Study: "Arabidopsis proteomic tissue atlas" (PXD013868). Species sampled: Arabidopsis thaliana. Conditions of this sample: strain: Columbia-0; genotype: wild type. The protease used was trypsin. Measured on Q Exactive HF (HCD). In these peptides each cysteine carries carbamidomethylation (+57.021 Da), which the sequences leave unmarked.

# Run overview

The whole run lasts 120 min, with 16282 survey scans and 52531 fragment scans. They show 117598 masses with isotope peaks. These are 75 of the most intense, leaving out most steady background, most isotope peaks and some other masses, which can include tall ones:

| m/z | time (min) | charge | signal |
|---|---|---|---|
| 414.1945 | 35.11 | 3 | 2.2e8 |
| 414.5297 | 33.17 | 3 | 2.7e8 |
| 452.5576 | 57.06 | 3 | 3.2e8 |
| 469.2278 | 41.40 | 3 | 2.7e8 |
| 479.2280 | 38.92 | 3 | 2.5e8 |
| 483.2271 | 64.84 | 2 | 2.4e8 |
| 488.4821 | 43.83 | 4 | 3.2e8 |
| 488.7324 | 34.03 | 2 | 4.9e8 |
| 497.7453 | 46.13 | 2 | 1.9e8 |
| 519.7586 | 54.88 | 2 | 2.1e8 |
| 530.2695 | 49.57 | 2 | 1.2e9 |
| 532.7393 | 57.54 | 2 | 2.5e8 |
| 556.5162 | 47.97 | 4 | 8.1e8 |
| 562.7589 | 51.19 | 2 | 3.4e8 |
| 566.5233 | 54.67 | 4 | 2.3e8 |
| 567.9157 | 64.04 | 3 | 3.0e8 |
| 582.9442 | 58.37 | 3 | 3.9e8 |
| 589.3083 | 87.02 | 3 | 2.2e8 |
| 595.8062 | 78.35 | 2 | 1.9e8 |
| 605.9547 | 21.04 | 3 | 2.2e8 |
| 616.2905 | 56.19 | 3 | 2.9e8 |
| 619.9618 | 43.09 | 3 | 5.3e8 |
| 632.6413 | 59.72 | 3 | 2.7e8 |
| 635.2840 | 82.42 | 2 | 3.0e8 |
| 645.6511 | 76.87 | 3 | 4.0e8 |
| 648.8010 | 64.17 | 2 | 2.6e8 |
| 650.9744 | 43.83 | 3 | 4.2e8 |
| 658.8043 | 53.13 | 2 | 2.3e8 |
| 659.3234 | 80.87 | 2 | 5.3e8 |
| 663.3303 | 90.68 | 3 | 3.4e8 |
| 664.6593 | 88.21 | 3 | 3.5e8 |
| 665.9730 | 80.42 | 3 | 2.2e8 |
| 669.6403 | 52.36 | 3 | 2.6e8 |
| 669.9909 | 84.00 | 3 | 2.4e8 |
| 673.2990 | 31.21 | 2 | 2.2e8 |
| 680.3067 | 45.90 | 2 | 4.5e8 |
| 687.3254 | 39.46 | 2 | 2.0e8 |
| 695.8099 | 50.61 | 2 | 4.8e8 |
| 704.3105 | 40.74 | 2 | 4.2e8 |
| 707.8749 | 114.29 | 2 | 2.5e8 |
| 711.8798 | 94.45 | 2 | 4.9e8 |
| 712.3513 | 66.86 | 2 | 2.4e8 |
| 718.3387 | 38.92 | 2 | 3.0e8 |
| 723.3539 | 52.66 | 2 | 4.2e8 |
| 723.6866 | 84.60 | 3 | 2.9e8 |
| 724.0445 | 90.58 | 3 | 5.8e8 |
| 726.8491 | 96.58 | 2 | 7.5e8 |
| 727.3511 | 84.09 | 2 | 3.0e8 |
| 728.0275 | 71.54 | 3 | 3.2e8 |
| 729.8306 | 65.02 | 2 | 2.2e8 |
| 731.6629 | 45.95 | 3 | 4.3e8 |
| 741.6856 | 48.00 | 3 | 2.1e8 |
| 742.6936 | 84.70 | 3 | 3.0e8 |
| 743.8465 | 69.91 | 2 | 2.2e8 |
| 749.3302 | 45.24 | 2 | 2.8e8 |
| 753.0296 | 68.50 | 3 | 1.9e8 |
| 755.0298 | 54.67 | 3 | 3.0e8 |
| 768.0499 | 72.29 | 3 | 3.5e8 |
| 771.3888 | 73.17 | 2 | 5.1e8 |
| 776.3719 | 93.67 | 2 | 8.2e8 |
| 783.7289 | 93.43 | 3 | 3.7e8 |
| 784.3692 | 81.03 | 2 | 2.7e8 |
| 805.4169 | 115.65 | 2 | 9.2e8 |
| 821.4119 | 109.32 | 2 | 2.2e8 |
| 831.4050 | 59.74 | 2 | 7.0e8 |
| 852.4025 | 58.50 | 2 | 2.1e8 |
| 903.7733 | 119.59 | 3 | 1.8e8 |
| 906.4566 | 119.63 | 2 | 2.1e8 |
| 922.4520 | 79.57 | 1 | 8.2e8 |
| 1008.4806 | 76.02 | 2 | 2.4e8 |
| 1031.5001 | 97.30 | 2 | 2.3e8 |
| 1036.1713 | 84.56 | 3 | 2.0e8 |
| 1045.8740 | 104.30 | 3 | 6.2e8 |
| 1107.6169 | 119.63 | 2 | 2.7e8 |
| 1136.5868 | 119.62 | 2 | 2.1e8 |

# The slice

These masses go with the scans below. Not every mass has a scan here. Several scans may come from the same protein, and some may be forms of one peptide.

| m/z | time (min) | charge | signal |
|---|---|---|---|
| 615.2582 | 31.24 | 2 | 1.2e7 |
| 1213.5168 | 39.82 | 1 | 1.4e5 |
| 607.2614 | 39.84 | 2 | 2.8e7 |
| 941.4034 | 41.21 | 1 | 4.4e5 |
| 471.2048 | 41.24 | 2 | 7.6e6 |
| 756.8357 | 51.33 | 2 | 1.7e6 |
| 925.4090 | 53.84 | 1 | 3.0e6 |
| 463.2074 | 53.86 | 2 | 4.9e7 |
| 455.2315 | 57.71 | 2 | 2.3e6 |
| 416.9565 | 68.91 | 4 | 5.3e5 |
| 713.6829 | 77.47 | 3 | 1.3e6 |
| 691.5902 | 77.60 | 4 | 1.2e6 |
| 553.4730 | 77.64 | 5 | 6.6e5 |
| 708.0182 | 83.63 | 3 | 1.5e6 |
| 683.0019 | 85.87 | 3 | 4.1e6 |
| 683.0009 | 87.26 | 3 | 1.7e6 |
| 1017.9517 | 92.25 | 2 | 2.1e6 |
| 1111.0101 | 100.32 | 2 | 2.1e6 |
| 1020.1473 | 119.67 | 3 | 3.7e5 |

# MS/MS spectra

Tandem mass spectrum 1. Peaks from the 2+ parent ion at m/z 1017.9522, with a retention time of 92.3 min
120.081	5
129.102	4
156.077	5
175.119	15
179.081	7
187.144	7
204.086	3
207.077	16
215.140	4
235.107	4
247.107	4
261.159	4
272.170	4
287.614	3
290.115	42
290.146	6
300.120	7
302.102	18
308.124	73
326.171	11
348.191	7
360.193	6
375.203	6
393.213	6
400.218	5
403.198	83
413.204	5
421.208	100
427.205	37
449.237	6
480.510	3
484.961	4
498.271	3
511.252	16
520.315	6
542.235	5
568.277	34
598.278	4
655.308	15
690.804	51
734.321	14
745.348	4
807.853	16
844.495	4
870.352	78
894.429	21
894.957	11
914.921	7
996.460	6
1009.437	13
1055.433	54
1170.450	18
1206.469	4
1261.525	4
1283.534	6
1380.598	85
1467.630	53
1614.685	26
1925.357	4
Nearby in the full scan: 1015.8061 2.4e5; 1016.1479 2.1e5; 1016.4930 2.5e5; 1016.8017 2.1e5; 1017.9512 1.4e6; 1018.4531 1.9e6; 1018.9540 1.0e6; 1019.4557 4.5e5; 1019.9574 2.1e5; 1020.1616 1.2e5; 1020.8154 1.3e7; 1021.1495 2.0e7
Fragment annotation: y(1)+ +R at 175.119, y(2)+ +D at 290.146, y(3)+ +H at 427.205, y(4)+ +D at 542.235, y(7)+ +PCA at 870.352, y(9)+ +GQ at 1055.433, y(10)+ +D at 1170.450, y(11)+ +L at 1283.534, y(12)+ +P at 1380.598, y(12)++ at 690.804, y(13)+ +S at 1467.630, y(13)++ at 734.321, y(14)+ +F at 1614.685, y(14)++ at 807.853, y(16)++ +TI at 914.921, b(1)+ +[+43.0058]-Y at 207.077, b(2)+ +T at 308.124, b(3)+ +I at 421.208, b(4)+ +F at 568.277, b(5)+ +S at 655.308, b(2)-H2O+ at 290.115, b(3)-H2O+ at 403.198, a(1)+ at 179.081, a(3)+ at 393.213, precursor-NH3++ at 1009.437, TI-CO internal at 187.144, TI internal at 215.140, FS internal at 235.107, IF internal at 261.159, PLD internal at 326.171, IFS internal at 348.191, SPLD internal at 413.204, TIFS internal at 449.237, PLDGQ internal at 511.252, Imm-F at 120.081
Interpretation: [+43.0058]-YTIFSPLDGQPCADHDR
Posterior probability: 0.90
From: Leucine--tRNA ligase, cytoplasmic (At1g09620, F4I116)

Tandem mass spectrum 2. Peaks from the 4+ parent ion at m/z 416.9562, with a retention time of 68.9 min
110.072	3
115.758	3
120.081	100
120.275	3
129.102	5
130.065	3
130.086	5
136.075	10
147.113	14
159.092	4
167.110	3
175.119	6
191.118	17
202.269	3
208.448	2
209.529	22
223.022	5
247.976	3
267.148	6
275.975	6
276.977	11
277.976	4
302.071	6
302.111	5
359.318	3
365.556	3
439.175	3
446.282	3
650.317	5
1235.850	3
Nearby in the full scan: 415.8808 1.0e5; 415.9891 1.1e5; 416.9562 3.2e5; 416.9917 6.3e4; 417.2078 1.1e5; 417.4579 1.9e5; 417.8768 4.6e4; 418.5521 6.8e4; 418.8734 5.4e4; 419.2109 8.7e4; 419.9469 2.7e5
Fragment annotation: no ion series assigned
Interpretation: none found

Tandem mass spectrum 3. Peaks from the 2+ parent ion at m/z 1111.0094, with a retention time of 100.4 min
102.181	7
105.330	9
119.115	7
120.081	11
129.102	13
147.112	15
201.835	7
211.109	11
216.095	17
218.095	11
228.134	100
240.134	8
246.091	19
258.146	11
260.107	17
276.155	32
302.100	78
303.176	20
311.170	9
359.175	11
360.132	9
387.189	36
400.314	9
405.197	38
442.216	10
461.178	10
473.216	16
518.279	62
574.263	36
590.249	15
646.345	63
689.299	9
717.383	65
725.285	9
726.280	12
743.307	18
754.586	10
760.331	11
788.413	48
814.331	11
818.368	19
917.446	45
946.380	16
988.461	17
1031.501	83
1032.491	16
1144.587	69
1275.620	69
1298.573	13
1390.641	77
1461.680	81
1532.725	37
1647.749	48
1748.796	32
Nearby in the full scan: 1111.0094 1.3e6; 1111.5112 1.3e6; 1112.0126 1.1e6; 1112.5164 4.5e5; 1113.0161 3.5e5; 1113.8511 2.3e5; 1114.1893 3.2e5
Fragment annotation: y(1)+ +K at 147.112, y(2)+ +E at 276.155, y(3)+ +E at 405.197, y(4)+ +L at 518.279, y(5)+ +Q at 646.345, y(6)+ +A at 717.383, y(7)+ +A at 788.413, y(8)+ +E at 917.446, y(9)+ +N at 1031.501, y(10)+ +L at 1144.587, y(11)+ +M at 1275.620, y(12)+ +D at 1390.641, y(13)+ +A at 1461.680, y(14)+ +A at 1532.725, y(15)+ +D at 1647.749, y(16)+ +T at 1748.796, b(2)+ +LN at 228.134, b(3)+ +M at 359.175, b(4)+ +N at 473.216, b(5)+ +T at 574.263, b(6)+ +D at 689.299, b(7)+ +A at 760.331, b(9)+ +AD at 946.380, y(1)-H2O+ at 129.102, y(2)-H2O+ at 258.146, y(3)-H2O+ at 387.189, b(2)-NH3+ at 211.109, b(7)-NH3+ at 743.307, b(8)-NH3+ at 814.331, NT internal at 216.095, NM-CO internal at 218.095, NM internal at 246.091, NMN internal at 360.132, NMNT internal at 461.178
Interpretation: LNMNTDAADMLNEAAQLEEK
Posterior probability: 0.99
From: Serine/threonine-protein kinase BSK1 (BSK1, Q944A7)

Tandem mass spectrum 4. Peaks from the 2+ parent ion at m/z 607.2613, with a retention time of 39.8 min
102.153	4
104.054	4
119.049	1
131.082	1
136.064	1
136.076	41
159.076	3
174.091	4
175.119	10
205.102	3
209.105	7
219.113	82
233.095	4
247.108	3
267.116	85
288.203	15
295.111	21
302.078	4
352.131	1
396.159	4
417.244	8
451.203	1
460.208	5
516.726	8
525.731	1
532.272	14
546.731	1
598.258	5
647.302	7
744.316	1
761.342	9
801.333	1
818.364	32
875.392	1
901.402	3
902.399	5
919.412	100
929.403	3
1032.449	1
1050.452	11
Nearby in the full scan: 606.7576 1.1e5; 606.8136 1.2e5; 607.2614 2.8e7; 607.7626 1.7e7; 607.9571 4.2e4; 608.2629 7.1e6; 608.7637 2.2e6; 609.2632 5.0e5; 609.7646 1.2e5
Fragment annotation: y(1)+ +R at 175.119, y(2)+ +I at 288.203, y(3)+ +E at 417.244, y(4)+ +D at 532.272, y(5)+ +D at 647.302, y(6)+ +N at 761.342, y(7)+ +G at 818.364, y(8)+ +T at 919.412, y(8)++ at 460.208, y(9)+ +M at 1050.452, y(9)++ at 525.731, b(2)+ +YM at 295.111, b(3)+ +T at 396.159, y(6)-NH3+ at 744.316, y(7)-NH3+ at 801.333, y(8)-H2O+ at 901.402, y(8)-H2O++ at 451.203, y(9)-H2O+ at 1032.449, y(9)-H2O++ at 516.726, a(2)+ at 267.116, precursor-H2O++ at 598.258, TG-CO internal at 131.082, TG internal at 159.076, MT-CO internal at 205.102, MT internal at 233.095, Imm-M at 104.054, Imm-Y at 136.076
Interpretation: YMTGNDDEIR
Posterior probability: 0.99
From: Transcription elongation factor SPT6 homolog (SPT6, A8MS85)

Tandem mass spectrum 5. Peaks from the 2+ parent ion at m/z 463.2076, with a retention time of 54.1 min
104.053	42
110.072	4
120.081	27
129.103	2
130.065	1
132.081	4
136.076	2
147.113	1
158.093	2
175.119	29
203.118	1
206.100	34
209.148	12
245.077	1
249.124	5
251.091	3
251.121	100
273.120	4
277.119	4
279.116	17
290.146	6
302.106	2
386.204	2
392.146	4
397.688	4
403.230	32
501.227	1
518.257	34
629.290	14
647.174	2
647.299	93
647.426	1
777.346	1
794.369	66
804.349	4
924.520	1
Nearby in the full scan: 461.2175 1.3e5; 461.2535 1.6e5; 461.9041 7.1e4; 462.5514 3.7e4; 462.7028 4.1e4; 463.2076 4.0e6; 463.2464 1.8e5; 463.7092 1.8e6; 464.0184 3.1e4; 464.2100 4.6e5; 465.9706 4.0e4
Fragment annotation: y(1)+ +R at 175.119, y(2)+ +D at 290.146, y(3)+ +I at 403.230, y(4)+ +D at 518.257, y(5)+ +E at 647.299, y(6)+ +F at 794.369, y(6)++ at 397.688, b(2)+ +MF at 279.116, y(1)-NH3+ at 158.093, y(2)-NH3+ at 273.120, y(3)-NH3+ at 386.204, y(4)-NH3+ at 501.227, y(5)-H2O+ at 629.290, y(6)-NH3+ at 777.346, a(2)+ at 251.121, ED internal at 245.077, FE-CO internal at 249.124, FE internal at 277.119, FED internal at 392.146, Imm-M at 104.053, Imm-F at 120.081
Interpretation: MFEDIDR
Posterior probability: 0.99
From: Transcription elongation factor SPT6 homolog (SPT6, A8MS85)

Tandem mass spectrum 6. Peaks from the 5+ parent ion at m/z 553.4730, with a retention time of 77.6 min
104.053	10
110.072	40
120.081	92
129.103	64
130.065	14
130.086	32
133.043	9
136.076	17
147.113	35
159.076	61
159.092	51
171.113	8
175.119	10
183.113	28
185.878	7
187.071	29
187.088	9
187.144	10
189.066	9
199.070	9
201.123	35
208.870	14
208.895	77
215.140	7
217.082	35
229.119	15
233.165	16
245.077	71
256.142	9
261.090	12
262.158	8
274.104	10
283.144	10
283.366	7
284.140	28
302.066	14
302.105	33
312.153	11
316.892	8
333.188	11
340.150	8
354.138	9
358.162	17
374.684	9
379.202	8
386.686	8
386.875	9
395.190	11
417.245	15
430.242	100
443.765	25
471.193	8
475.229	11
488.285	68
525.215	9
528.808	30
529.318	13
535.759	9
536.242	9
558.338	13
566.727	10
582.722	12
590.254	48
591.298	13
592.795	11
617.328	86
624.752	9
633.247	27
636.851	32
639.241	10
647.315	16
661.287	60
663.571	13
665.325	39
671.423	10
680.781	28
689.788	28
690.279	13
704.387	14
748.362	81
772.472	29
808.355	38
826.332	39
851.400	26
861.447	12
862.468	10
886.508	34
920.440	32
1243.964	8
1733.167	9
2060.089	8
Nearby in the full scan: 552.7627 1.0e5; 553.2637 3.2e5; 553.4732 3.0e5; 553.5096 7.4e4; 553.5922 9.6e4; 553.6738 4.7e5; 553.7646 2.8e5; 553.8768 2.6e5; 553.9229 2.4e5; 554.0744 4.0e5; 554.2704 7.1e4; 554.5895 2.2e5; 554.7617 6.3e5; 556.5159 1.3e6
Fragment annotation: y(1)+ +K at 147.113, y(2)+ +W at 333.188, y(3)+ +P at 430.242, y(4)+ +K at 558.338, y(5)+ +L at 671.423, y(6)+ +T at 772.472, y(7)+ +N at 886.508, y(7)++ at 443.765, y(9)++ +GL at 528.808, y(11)++ +TD at 636.851, b(2)+ +LD at 229.119, b(8)+ at 851.400, b(12)++ at 689.788, y(1)-H2O+ at 129.103, y(1)-NH3+ at 130.086, b(12)-H2O++ at 680.781, a(2)+ at 201.123, TDG internal at 274.104, Imm-H at 110.072, Imm-C(cam) at 133.043, Imm-W at 159.092
Interpretation: LDADAHEVHCETLTDGLNTLKPWK
Posterior probability: 0.99
From: Internal alternative NAD(P)H-ubiquinone oxidoreductase A2, mitochondrial (NDA2, O80874)

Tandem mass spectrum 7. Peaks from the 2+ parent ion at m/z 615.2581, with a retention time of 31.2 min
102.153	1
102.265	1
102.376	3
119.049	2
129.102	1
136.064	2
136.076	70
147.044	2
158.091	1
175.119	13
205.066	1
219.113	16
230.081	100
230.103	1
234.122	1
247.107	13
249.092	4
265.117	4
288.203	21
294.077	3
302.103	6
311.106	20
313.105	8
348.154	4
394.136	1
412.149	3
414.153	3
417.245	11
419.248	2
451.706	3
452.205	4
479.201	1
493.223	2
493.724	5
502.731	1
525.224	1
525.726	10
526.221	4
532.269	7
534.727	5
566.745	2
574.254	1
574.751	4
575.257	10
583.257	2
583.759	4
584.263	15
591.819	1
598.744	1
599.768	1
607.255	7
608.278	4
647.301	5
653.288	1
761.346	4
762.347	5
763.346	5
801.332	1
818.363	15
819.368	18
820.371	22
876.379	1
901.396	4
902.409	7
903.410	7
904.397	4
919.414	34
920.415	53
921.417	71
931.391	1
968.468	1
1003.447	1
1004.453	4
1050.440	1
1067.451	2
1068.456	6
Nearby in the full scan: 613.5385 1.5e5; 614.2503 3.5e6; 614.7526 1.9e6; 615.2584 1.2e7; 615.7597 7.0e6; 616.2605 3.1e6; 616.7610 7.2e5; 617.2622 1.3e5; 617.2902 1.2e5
Against scan 4, the neutral mass is about 15.99 Da heavier. The peaks in common include scan 4's y(1)+, y(2)+, y(3)+, y(4)+, y(5)+, y(6)+, y(7)+ and y(8)+. Shifted by that mass: that scan's b(2)+ to 311.106, b(3)+ to 412.149.
Fragment annotation: y(1)+ +R at 175.119, y(2)+ +I at 288.203, y(3)+ +E at 417.245, y(4)+ +D at 532.269, y(5)+ +D at 647.301, y(6)+ +N at 761.346, y(7)+ +G at 818.363, y(8)+ +T at 919.414, b(2)+ +YM[+15.9949] at 311.106, b(3)+ +T at 412.149, y(1)-NH3+ at 158.091, y(7)-NH3+ at 801.332, y(8)-H2O+ at 901.396, b(2)-CH4SO+ at 247.107, b(3)-CH4SO+ at 348.154, precursor-CH4SO++ at 583.257, Imm-Y at 136.076
Interpretation: YM[+15.9949]TGNDDEIR
Posterior probability: 0.99
From: Transcription elongation factor SPT6 homolog (SPT6, A8MS85)

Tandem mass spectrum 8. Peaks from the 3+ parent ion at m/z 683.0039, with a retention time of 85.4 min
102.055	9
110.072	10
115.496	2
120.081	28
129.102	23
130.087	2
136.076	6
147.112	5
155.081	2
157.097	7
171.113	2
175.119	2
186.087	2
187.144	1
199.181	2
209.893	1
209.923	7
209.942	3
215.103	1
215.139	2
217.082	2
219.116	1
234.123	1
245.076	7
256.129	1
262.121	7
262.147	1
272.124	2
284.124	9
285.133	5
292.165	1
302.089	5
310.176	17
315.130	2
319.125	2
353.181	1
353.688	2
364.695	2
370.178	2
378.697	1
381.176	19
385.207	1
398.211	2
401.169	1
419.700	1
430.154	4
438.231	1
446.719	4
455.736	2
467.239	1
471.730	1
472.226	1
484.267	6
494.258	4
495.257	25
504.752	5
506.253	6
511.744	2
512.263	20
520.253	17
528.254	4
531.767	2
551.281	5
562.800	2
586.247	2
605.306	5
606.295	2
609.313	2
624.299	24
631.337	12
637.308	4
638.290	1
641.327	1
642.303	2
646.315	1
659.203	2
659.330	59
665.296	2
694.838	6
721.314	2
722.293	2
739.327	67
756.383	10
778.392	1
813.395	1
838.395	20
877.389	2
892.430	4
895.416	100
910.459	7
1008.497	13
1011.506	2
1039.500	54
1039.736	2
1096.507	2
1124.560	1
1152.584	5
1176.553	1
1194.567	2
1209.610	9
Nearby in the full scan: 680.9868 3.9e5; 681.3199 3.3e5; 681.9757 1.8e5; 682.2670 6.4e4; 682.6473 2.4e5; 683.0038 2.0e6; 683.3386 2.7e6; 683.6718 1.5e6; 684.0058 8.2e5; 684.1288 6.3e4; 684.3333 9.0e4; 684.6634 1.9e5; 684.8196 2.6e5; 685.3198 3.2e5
Fragment annotation: y(1)+ +K at 147.112, y(2)+ +Y at 310.176, y(3)+ +Q at 438.231, y(4)+ +G at 495.257, y(5)+ +E at 624.299, y(6)+ +D at 739.327, y(7)+ +V at 838.395, y(7)++ at 419.700, y(8)+ +G at 895.416, y(9)+ +I at 1008.497, y(9)++ at 504.752, y(11)+ +GE at 1194.567, y(12)++ +P at 646.315, y(13)++ +P at 694.838, b(2)+ +FN at 262.121, b(4)+ +LH at 512.263, b(5)+ +F at 659.330, b(6)+ +P at 756.383, b(6)++ at 378.697, b(8)+ +PG at 910.459, b(8)++ at 455.736, b(9)+ +E at 1039.500, b(9)++ at 520.253, b(10)+ +I at 1152.584, b(11)+ +G at 1209.610, b(11)++ at 605.306, y(1)-H2O+ at 129.102, y(1)-NH3+ at 130.087, y(2)-H2O+ at 292.165, y(5)-H2O+ at 606.295, y(6)-H2O+ at 721.314, y(6)-NH3+ at 722.293, y(11)-H2O+ at 1176.553, y(12)-H2O++ at 637.308, b(5)-H2O+ at 641.327, b(5)-NH3+ at 642.303, b(6)-NH3++ at 370.178, b(9)-NH3++ at 511.744, a(2)+ at 234.123, a(4)+ at 484.267, a(5)+ at 631.337, a(9)+ at 1011.506, PG internal at 155.081, GV internal at 157.097, IG internal at 171.113, GQ internal at 186.087, VD internal at 215.103, DE-CO internal at 217.082, DE internal at 245.076, GVD internal at 272.124, PGE internal at 284.124, HF internal at 285.133, EGQ internal at 315.130, PPGE internal at 381.176, IGVD internal at 385.207, GVDE internal at 401.169, DEGQ internal at 430.154, PPGEI internal at 494.258, PPGEIG internal at 551.281, Imm-E at 102.055, Imm-H at 110.072, Imm-F at 120.081, Imm-Y at 136.076
Interpretation: FNLHFPPGEIGVDEGQYK
Posterior probability: 0.99
From: Transcription elongation factor SPT6 homolog (SPT6, A8MS85)

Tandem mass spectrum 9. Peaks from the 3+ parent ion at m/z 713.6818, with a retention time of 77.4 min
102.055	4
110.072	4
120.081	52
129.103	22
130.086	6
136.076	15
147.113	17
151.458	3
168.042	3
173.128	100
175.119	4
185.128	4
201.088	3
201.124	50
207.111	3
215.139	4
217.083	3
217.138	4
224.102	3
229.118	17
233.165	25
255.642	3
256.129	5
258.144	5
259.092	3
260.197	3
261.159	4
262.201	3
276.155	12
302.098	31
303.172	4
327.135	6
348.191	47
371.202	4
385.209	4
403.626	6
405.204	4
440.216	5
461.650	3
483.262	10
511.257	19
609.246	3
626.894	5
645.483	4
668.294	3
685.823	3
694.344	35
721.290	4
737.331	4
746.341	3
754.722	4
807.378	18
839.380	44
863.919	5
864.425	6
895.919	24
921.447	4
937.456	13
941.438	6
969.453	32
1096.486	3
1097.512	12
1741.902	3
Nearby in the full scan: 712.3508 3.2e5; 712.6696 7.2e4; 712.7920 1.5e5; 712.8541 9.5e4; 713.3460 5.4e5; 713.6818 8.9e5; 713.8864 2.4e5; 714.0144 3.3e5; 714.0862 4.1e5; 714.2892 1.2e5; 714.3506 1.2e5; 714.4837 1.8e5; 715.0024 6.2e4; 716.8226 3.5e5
Fragment annotation: y(1)+ +K at 147.113, y(2)+ +E at 276.155, y(3)+ +E at 405.204, y(11)++ at 668.294, y(12)++ +R at 746.341, y(13)++ +W at 839.380, y(14)++ +I at 895.919, y(15)++ +F at 969.453, b(2)+ +SL at 201.124, b(3)+ +F at 348.191, y(1)-H2O+ at 129.103, y(1)-NH3+ at 130.086, y(2)-H2O+ at 258.144, y(12)-H2O++ at 737.331, y(13)-CH4SO++ at 807.378, y(14)-CH4SO++ at 863.919, y(15)-CH4SO++ at 937.456, a(2)+ at 173.128, VE internal at 229.118, LF-CO internal at 233.165, EE internal at 259.092, LF internal at 261.159, Imm-E at 102.055, Imm-F at 120.081, y(14)-CH4SO++ M+1 at 864.425
Interpretation: SLFIWRPQDNTEM[+15.9949]VEEK as its M+1 isotope
Posterior probability: 0.95
From: Protein DAMAGED DNA-BINDING 2 (DDB2, Q6NQ88)

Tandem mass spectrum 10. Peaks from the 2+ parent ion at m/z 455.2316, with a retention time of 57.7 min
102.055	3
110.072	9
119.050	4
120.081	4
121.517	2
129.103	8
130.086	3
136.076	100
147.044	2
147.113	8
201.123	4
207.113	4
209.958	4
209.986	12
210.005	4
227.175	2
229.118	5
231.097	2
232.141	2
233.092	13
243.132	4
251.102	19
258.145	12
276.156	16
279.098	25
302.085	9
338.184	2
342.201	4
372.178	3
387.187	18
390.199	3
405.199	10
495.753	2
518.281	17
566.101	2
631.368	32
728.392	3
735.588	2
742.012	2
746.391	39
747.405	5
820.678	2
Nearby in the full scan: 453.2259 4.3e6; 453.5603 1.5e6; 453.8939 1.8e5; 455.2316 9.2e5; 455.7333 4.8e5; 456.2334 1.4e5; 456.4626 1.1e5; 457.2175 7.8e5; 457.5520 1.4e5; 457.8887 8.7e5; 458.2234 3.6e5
Fragment annotation: y(1)+ +K at 147.113, y(2)+ +E at 276.156, y(3)+ +E at 405.199, y(4)+ +L at 518.281, y(5)+ +L at 631.368, y(6)+ +D at 746.391, b(2)+ +YD at 279.098, y(1)-H2O+ at 129.103, y(1)-NH3+ at 130.086, y(2)-H2O+ at 258.145, y(3)-H2O+ at 387.187, y(6)-H2O+ at 728.392, a(2)+ at 251.102, DL-CO internal at 201.123, LL internal at 227.175, DL internal at 229.118, DLL internal at 342.201, LEE internal at 372.178, Imm-E at 102.055, Imm-Y at 136.076
Interpretation: YDLLEEK
Posterior probability: 0.99
From: Extra-large guanine nucleotide-binding protein 1 (XLG1, O80462)

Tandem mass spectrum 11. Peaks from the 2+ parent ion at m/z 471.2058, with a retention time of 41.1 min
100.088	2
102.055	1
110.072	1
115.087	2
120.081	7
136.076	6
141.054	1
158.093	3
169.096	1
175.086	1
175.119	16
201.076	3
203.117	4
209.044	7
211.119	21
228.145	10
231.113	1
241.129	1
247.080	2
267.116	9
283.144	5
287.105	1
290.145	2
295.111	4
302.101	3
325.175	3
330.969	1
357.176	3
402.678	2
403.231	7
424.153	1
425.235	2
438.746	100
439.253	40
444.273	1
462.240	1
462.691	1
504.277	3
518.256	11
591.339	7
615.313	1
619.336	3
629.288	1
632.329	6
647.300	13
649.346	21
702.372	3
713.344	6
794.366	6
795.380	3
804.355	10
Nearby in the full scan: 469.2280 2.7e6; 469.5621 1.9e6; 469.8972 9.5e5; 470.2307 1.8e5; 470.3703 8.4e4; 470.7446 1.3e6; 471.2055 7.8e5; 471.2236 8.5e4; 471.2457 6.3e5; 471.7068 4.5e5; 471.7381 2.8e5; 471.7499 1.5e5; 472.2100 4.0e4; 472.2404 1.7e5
Against scan 5, the neutral mass is about 16.00 Da heavier. The peaks in common include scan 5's y(1)+, y(2)+, y(3)+, y(4)+, y(5)+ and y(6)+. Shifted by that mass: scan 5's b(2)+ to 295.111.
Fragment annotation: y(1)+ +R at 175.119, y(2)+ +D at 290.145, y(3)+ +I at 403.231, y(4)+ +D at 518.256, y(5)+ +E at 647.300, y(6)+ +F at 794.366, b(2)+ +M[+15.9949]F at 295.111, b(3)+ +E at 424.153, y(1)-NH3+ at 158.093, y(5)-H2O+ at 629.288, b(2)-CH4SO+ at 231.113, a(2)+ at 267.116, precursor-NH3++ at 462.691, Imm-E at 102.055, Imm-F at 120.081
Interpretation: M[+15.9949]FEDIDR
Posterior probability: 0.99
From: Transcription elongation factor SPT6 homolog (SPT6, A8MS85)

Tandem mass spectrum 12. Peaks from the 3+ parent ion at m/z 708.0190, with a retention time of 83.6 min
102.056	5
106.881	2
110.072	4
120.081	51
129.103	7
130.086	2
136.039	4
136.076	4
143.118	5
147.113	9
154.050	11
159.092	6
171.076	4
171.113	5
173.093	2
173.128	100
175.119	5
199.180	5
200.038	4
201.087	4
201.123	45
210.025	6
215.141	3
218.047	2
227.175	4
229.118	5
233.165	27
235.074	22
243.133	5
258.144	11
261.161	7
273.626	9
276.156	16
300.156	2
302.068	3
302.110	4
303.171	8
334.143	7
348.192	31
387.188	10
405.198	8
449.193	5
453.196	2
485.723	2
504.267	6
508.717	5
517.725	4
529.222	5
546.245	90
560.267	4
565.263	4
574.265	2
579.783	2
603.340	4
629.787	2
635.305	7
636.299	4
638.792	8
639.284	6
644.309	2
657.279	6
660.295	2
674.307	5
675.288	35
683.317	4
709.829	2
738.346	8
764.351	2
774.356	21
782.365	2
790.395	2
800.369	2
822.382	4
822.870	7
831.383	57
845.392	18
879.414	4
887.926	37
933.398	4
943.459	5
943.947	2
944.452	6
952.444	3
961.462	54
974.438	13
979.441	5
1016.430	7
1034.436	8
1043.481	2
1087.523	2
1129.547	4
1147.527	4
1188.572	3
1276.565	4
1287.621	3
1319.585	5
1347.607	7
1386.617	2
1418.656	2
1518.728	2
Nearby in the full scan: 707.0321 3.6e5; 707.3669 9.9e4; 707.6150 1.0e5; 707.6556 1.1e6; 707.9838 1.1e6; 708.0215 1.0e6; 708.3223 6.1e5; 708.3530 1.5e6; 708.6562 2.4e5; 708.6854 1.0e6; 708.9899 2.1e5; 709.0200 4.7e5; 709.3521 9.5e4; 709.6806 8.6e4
Fragment annotation: y(1)+ +K at 147.113, y(2)+ +E at 276.156, y(3)+ +E at 405.198, y(4)+ +V at 504.267, y(5)+ +M at 635.305, y(6)+ +E at 764.351, y(8)+ +NT at 979.441, y(11)+ +PQD at 1319.585, y(11)++ at 660.295, y(12)++ +R at 738.346, y(13)++ +W at 831.383, y(14)++ +I at 887.926, y(15)++ +F at 961.462, b(2)+ +SL at 201.123, b(3)+ +F at 348.192, y(1)-H2O+ at 129.103, y(1)-NH3+ at 130.086, y(2)-H2O+ at 258.144, y(3)-H2O+ at 387.188, y(13)-H2O++ at 822.382, y(13)-NH3++ at 822.870, y(14)-NH3++ at 879.414, a(2)+ at 173.128, VE internal at 229.118, LF-CO internal at 233.165, LF internal at 261.161, FIWR internal at 603.340, Imm-E at 102.056, Imm-F at 120.081, Imm-W at 159.092
Interpretation: SLFIWRPQDNTEMVEEK
Posterior probability: 0.90
From: Protein DAMAGED DNA-BINDING 2 (DDB2, Q6NQ88)
Another precursor seems to contribute: SM[+15.9949]VWEHFTIEAVEPNCR/3 at m/z 707.66, with y(1)+ at 175.119, b(2)+ at 235.074, b(3)+ at 334.143, y(3)+ at 449.193, y(4)+ at 546.245, y(5)+ at 675.288, y(6)+ at 774.356, y(7)+ at 845.392, b(7)+ at 933.398, y(8)+ at 974.438, b(8)+ at 1034.436, y(9)+ at 1087.523, b(9)+ at 1147.527, y(10)+ at 1188.572, b(10)+ at 1276.565, b(11)+ at 1347.607

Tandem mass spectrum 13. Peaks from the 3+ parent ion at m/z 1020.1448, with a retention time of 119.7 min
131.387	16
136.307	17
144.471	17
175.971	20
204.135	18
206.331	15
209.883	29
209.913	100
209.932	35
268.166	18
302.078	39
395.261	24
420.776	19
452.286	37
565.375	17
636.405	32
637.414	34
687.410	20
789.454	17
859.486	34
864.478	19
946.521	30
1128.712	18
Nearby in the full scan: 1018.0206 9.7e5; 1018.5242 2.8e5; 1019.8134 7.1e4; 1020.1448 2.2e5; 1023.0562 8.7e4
Fragment annotation: y(2)+ +GK at 204.135, y(6)+ at 687.410, y(8)+ +AT at 859.486, y(9)+ +S at 946.521
Interpretation: FDQQTCSFPPDTEMLAELSATLLQEGK as its M+2 isotope
Posterior probability: 0.50
From: Leucine--tRNA ligase, cytoplasmic (At1g09620, F4I116), if the peptide is right

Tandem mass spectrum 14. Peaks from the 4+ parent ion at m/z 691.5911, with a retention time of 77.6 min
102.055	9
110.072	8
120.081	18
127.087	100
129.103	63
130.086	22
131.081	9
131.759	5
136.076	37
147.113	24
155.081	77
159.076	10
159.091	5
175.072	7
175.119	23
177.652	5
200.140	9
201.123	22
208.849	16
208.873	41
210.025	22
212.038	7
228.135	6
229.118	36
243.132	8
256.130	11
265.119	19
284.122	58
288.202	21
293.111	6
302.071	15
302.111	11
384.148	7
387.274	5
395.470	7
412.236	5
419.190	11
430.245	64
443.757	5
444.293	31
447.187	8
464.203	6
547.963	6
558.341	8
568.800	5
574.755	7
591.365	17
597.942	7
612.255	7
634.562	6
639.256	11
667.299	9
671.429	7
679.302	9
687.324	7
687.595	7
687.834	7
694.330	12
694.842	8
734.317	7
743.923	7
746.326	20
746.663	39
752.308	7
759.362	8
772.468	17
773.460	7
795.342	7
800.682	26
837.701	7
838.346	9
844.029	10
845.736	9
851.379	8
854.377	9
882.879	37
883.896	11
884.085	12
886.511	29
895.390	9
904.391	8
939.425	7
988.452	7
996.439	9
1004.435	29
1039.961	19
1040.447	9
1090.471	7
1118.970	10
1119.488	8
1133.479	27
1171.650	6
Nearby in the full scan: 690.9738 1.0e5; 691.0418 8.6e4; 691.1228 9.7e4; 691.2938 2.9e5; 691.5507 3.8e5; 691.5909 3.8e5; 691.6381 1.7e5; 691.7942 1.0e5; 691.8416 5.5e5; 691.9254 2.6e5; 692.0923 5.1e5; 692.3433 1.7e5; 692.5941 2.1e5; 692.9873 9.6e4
The same neutral mass as scan 6, at another charge and at about the same time. Recurring here: that scan's b(2)+, y(1)+, y(3)+, y(4)+, y(5)+, y(6)+, y(7)+ and y(7)++.
Fragment annotation: y(1)+ +K at 147.113, y(3)+ +PW at 430.245, y(4)+ +K at 558.341, y(5)+ +L at 671.429, y(6)+ +T at 772.468, y(7)+ +N at 886.511, y(7)++ at 443.757, y(10)+ +DGL at 1171.650, y(13)++ +TLT at 743.923, y(22)+++ at 845.736, y(22)++++ at 634.562, y(23)+++ +D at 884.085, b(2)+ +LD at 229.118, b(7)+ at 752.308, b(8)+ +V at 851.379, b(9)+ +H at 988.452, b(11)++ +CE at 639.256, b(13)++ +TL at 746.326, b(15)++ +TD at 854.377, b(16)++ +G at 882.879, b(17)++ +L at 939.425, b(18)++ +N at 996.439, y(1)-H2O+ at 129.103, y(1)-NH3+ at 130.086, y(3)-H2O+ at 412.236, b(7)-H2O+ at 734.317, a(2)+ at 201.123, precursor-NH3++++ at 687.324, Imm-E at 102.055, Imm-H at 110.072, Imm-W at 159.091
Interpretation: LDADAHEVHCETLTDGLNTLKPWK
Posterior probability: 0.99
From: Internal alternative NAD(P)H-ubiquinone oxidoreductase A2, mitochondrial (NDA2, O80874)

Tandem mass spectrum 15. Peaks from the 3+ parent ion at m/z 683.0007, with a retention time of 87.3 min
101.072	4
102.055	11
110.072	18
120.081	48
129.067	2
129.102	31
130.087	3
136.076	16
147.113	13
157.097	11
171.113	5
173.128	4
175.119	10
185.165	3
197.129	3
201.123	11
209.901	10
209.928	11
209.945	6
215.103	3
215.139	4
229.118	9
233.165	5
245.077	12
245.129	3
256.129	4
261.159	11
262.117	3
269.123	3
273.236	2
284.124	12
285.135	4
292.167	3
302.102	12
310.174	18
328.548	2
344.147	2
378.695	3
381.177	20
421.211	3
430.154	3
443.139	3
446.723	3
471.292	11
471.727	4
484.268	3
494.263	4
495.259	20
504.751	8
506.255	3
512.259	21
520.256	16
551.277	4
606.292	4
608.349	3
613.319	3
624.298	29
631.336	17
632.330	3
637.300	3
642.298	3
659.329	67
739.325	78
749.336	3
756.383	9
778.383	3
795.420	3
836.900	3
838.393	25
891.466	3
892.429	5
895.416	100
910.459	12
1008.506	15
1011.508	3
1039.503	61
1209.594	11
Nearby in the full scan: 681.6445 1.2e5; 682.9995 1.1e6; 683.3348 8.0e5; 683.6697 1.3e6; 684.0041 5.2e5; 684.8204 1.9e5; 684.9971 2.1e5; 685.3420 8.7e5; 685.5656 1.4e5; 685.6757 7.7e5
Same precursor as scan 8, but 2 min later. Shared peaks include scan 8's y(2)+, y(4)+, y(5)+, y(6)+, y(7)+, y(8)+, y(9)+ and y(9)++.
Fragment annotation: y(1)+ +K at 147.113, y(2)+ +Y at 310.174, y(4)+ +GQ at 495.259, y(5)+ +E at 624.298, y(6)+ +D at 739.325, y(7)+ +V at 838.393, y(8)+ +G at 895.416, y(9)+ +I at 1008.506, y(9)++ at 504.751, y(15)++ at 836.900, b(2)+ +FN at 262.117, b(4)+ +LH at 512.259, b(5)+ +F at 659.329, b(6)+ +P at 756.383, b(6)++ at 378.695, b(8)+ +PG at 910.459, b(9)+ +E at 1039.503, b(9)++ at 520.256, b(11)+ +IG at 1209.594, y(1)-H2O+ at 129.102, y(1)-NH3+ at 130.087, y(2)-H2O+ at 292.167, y(3)-NH3+ at 421.211, y(5)-H2O+ at 606.292, y(12)-H2O++ at 637.300, b(5)-NH3+ at 642.298, b(8)-H2O+ at 892.429, b(8)-H2O++ at 446.723, a(4)+ at 484.268, a(5)+ at 631.336, a(9)+ at 1011.508, GV internal at 157.097, IG internal at 171.113, VD internal at 215.103, DE internal at 245.077, FP internal at 245.129, PGE internal at 284.124, HF internal at 285.135, VDE internal at 344.147, PPGE internal at 381.177, DEGQ internal at 430.154, PPGEI internal at 494.263, Imm-Q at 101.072, Imm-E at 102.055, Imm-H at 110.072, Imm-F at 120.081, Imm-Y at 136.076
Interpretation: FNLHFPPGEIGVDEGQYK
Posterior probability: 0.99
From: Transcription elongation factor SPT6 homolog (SPT6, A8MS85)

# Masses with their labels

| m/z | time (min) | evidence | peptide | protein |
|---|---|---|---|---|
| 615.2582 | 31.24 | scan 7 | YM[+15.9949]TGNDDEIR | SPT6 |
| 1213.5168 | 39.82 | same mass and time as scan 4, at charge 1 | YMTGNDDEIR | SPT6 |
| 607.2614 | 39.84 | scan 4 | YMTGNDDEIR | SPT6 |
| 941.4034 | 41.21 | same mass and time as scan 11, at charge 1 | M[+15.9949]FEDIDR | SPT6 |
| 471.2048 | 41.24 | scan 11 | M[+15.9949]FEDIDR | SPT6 |
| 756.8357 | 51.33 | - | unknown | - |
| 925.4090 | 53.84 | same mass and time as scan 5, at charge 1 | MFEDIDR | SPT6 |
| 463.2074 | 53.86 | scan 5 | MFEDIDR | SPT6 |
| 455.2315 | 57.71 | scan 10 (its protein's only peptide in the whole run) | YDLLEEK | XLG1 (rests on one peptide) |
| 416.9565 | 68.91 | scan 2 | unknown | - |
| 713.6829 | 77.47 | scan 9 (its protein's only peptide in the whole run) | SLFIWRPQDNTEM[+15.9949]VEEK as its M+1 isotope | DDB2 (rests on one peptide) |
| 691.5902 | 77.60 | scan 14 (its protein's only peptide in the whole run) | LDADAHEVHCETLTDGLNTLKPWK | NDA2 (rests on one peptide) |
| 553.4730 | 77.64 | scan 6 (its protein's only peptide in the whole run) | LDADAHEVHCETLTDGLNTLKPWK | NDA2 (rests on one peptide) |
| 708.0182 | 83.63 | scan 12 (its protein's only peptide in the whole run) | SLFIWRPQDNTEMVEEK | DDB2 (rests on one peptide) |
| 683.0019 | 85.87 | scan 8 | FNLHFPPGEIGVDEGQYK | SPT6 |
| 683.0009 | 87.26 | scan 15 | FNLHFPPGEIGVDEGQYK | SPT6 |
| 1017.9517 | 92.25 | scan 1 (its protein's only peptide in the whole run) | [+43.0058]-YTIFSPLDGQPCADHDR | At1g09620 (rests on one peptide) |
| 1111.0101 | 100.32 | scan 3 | LNMNTDAADMLNEAAQLEEK | BSK1 |
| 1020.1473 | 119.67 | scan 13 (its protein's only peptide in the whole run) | FDQQTCSFPPDTEMLAELSATLLQEGK as its M+2 isotope (uncertain) | At1g09620, if the peptide is right (rests on one peptide) |

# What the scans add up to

- Scans 4, 5, 7, 8, 11 and 15: 3 peptides of Transcription elongation factor SPT6 homolog (SPT6, A8MS85). These scans cover residues 258-267, 448-465 and 1395-1401 of its 1647 residues.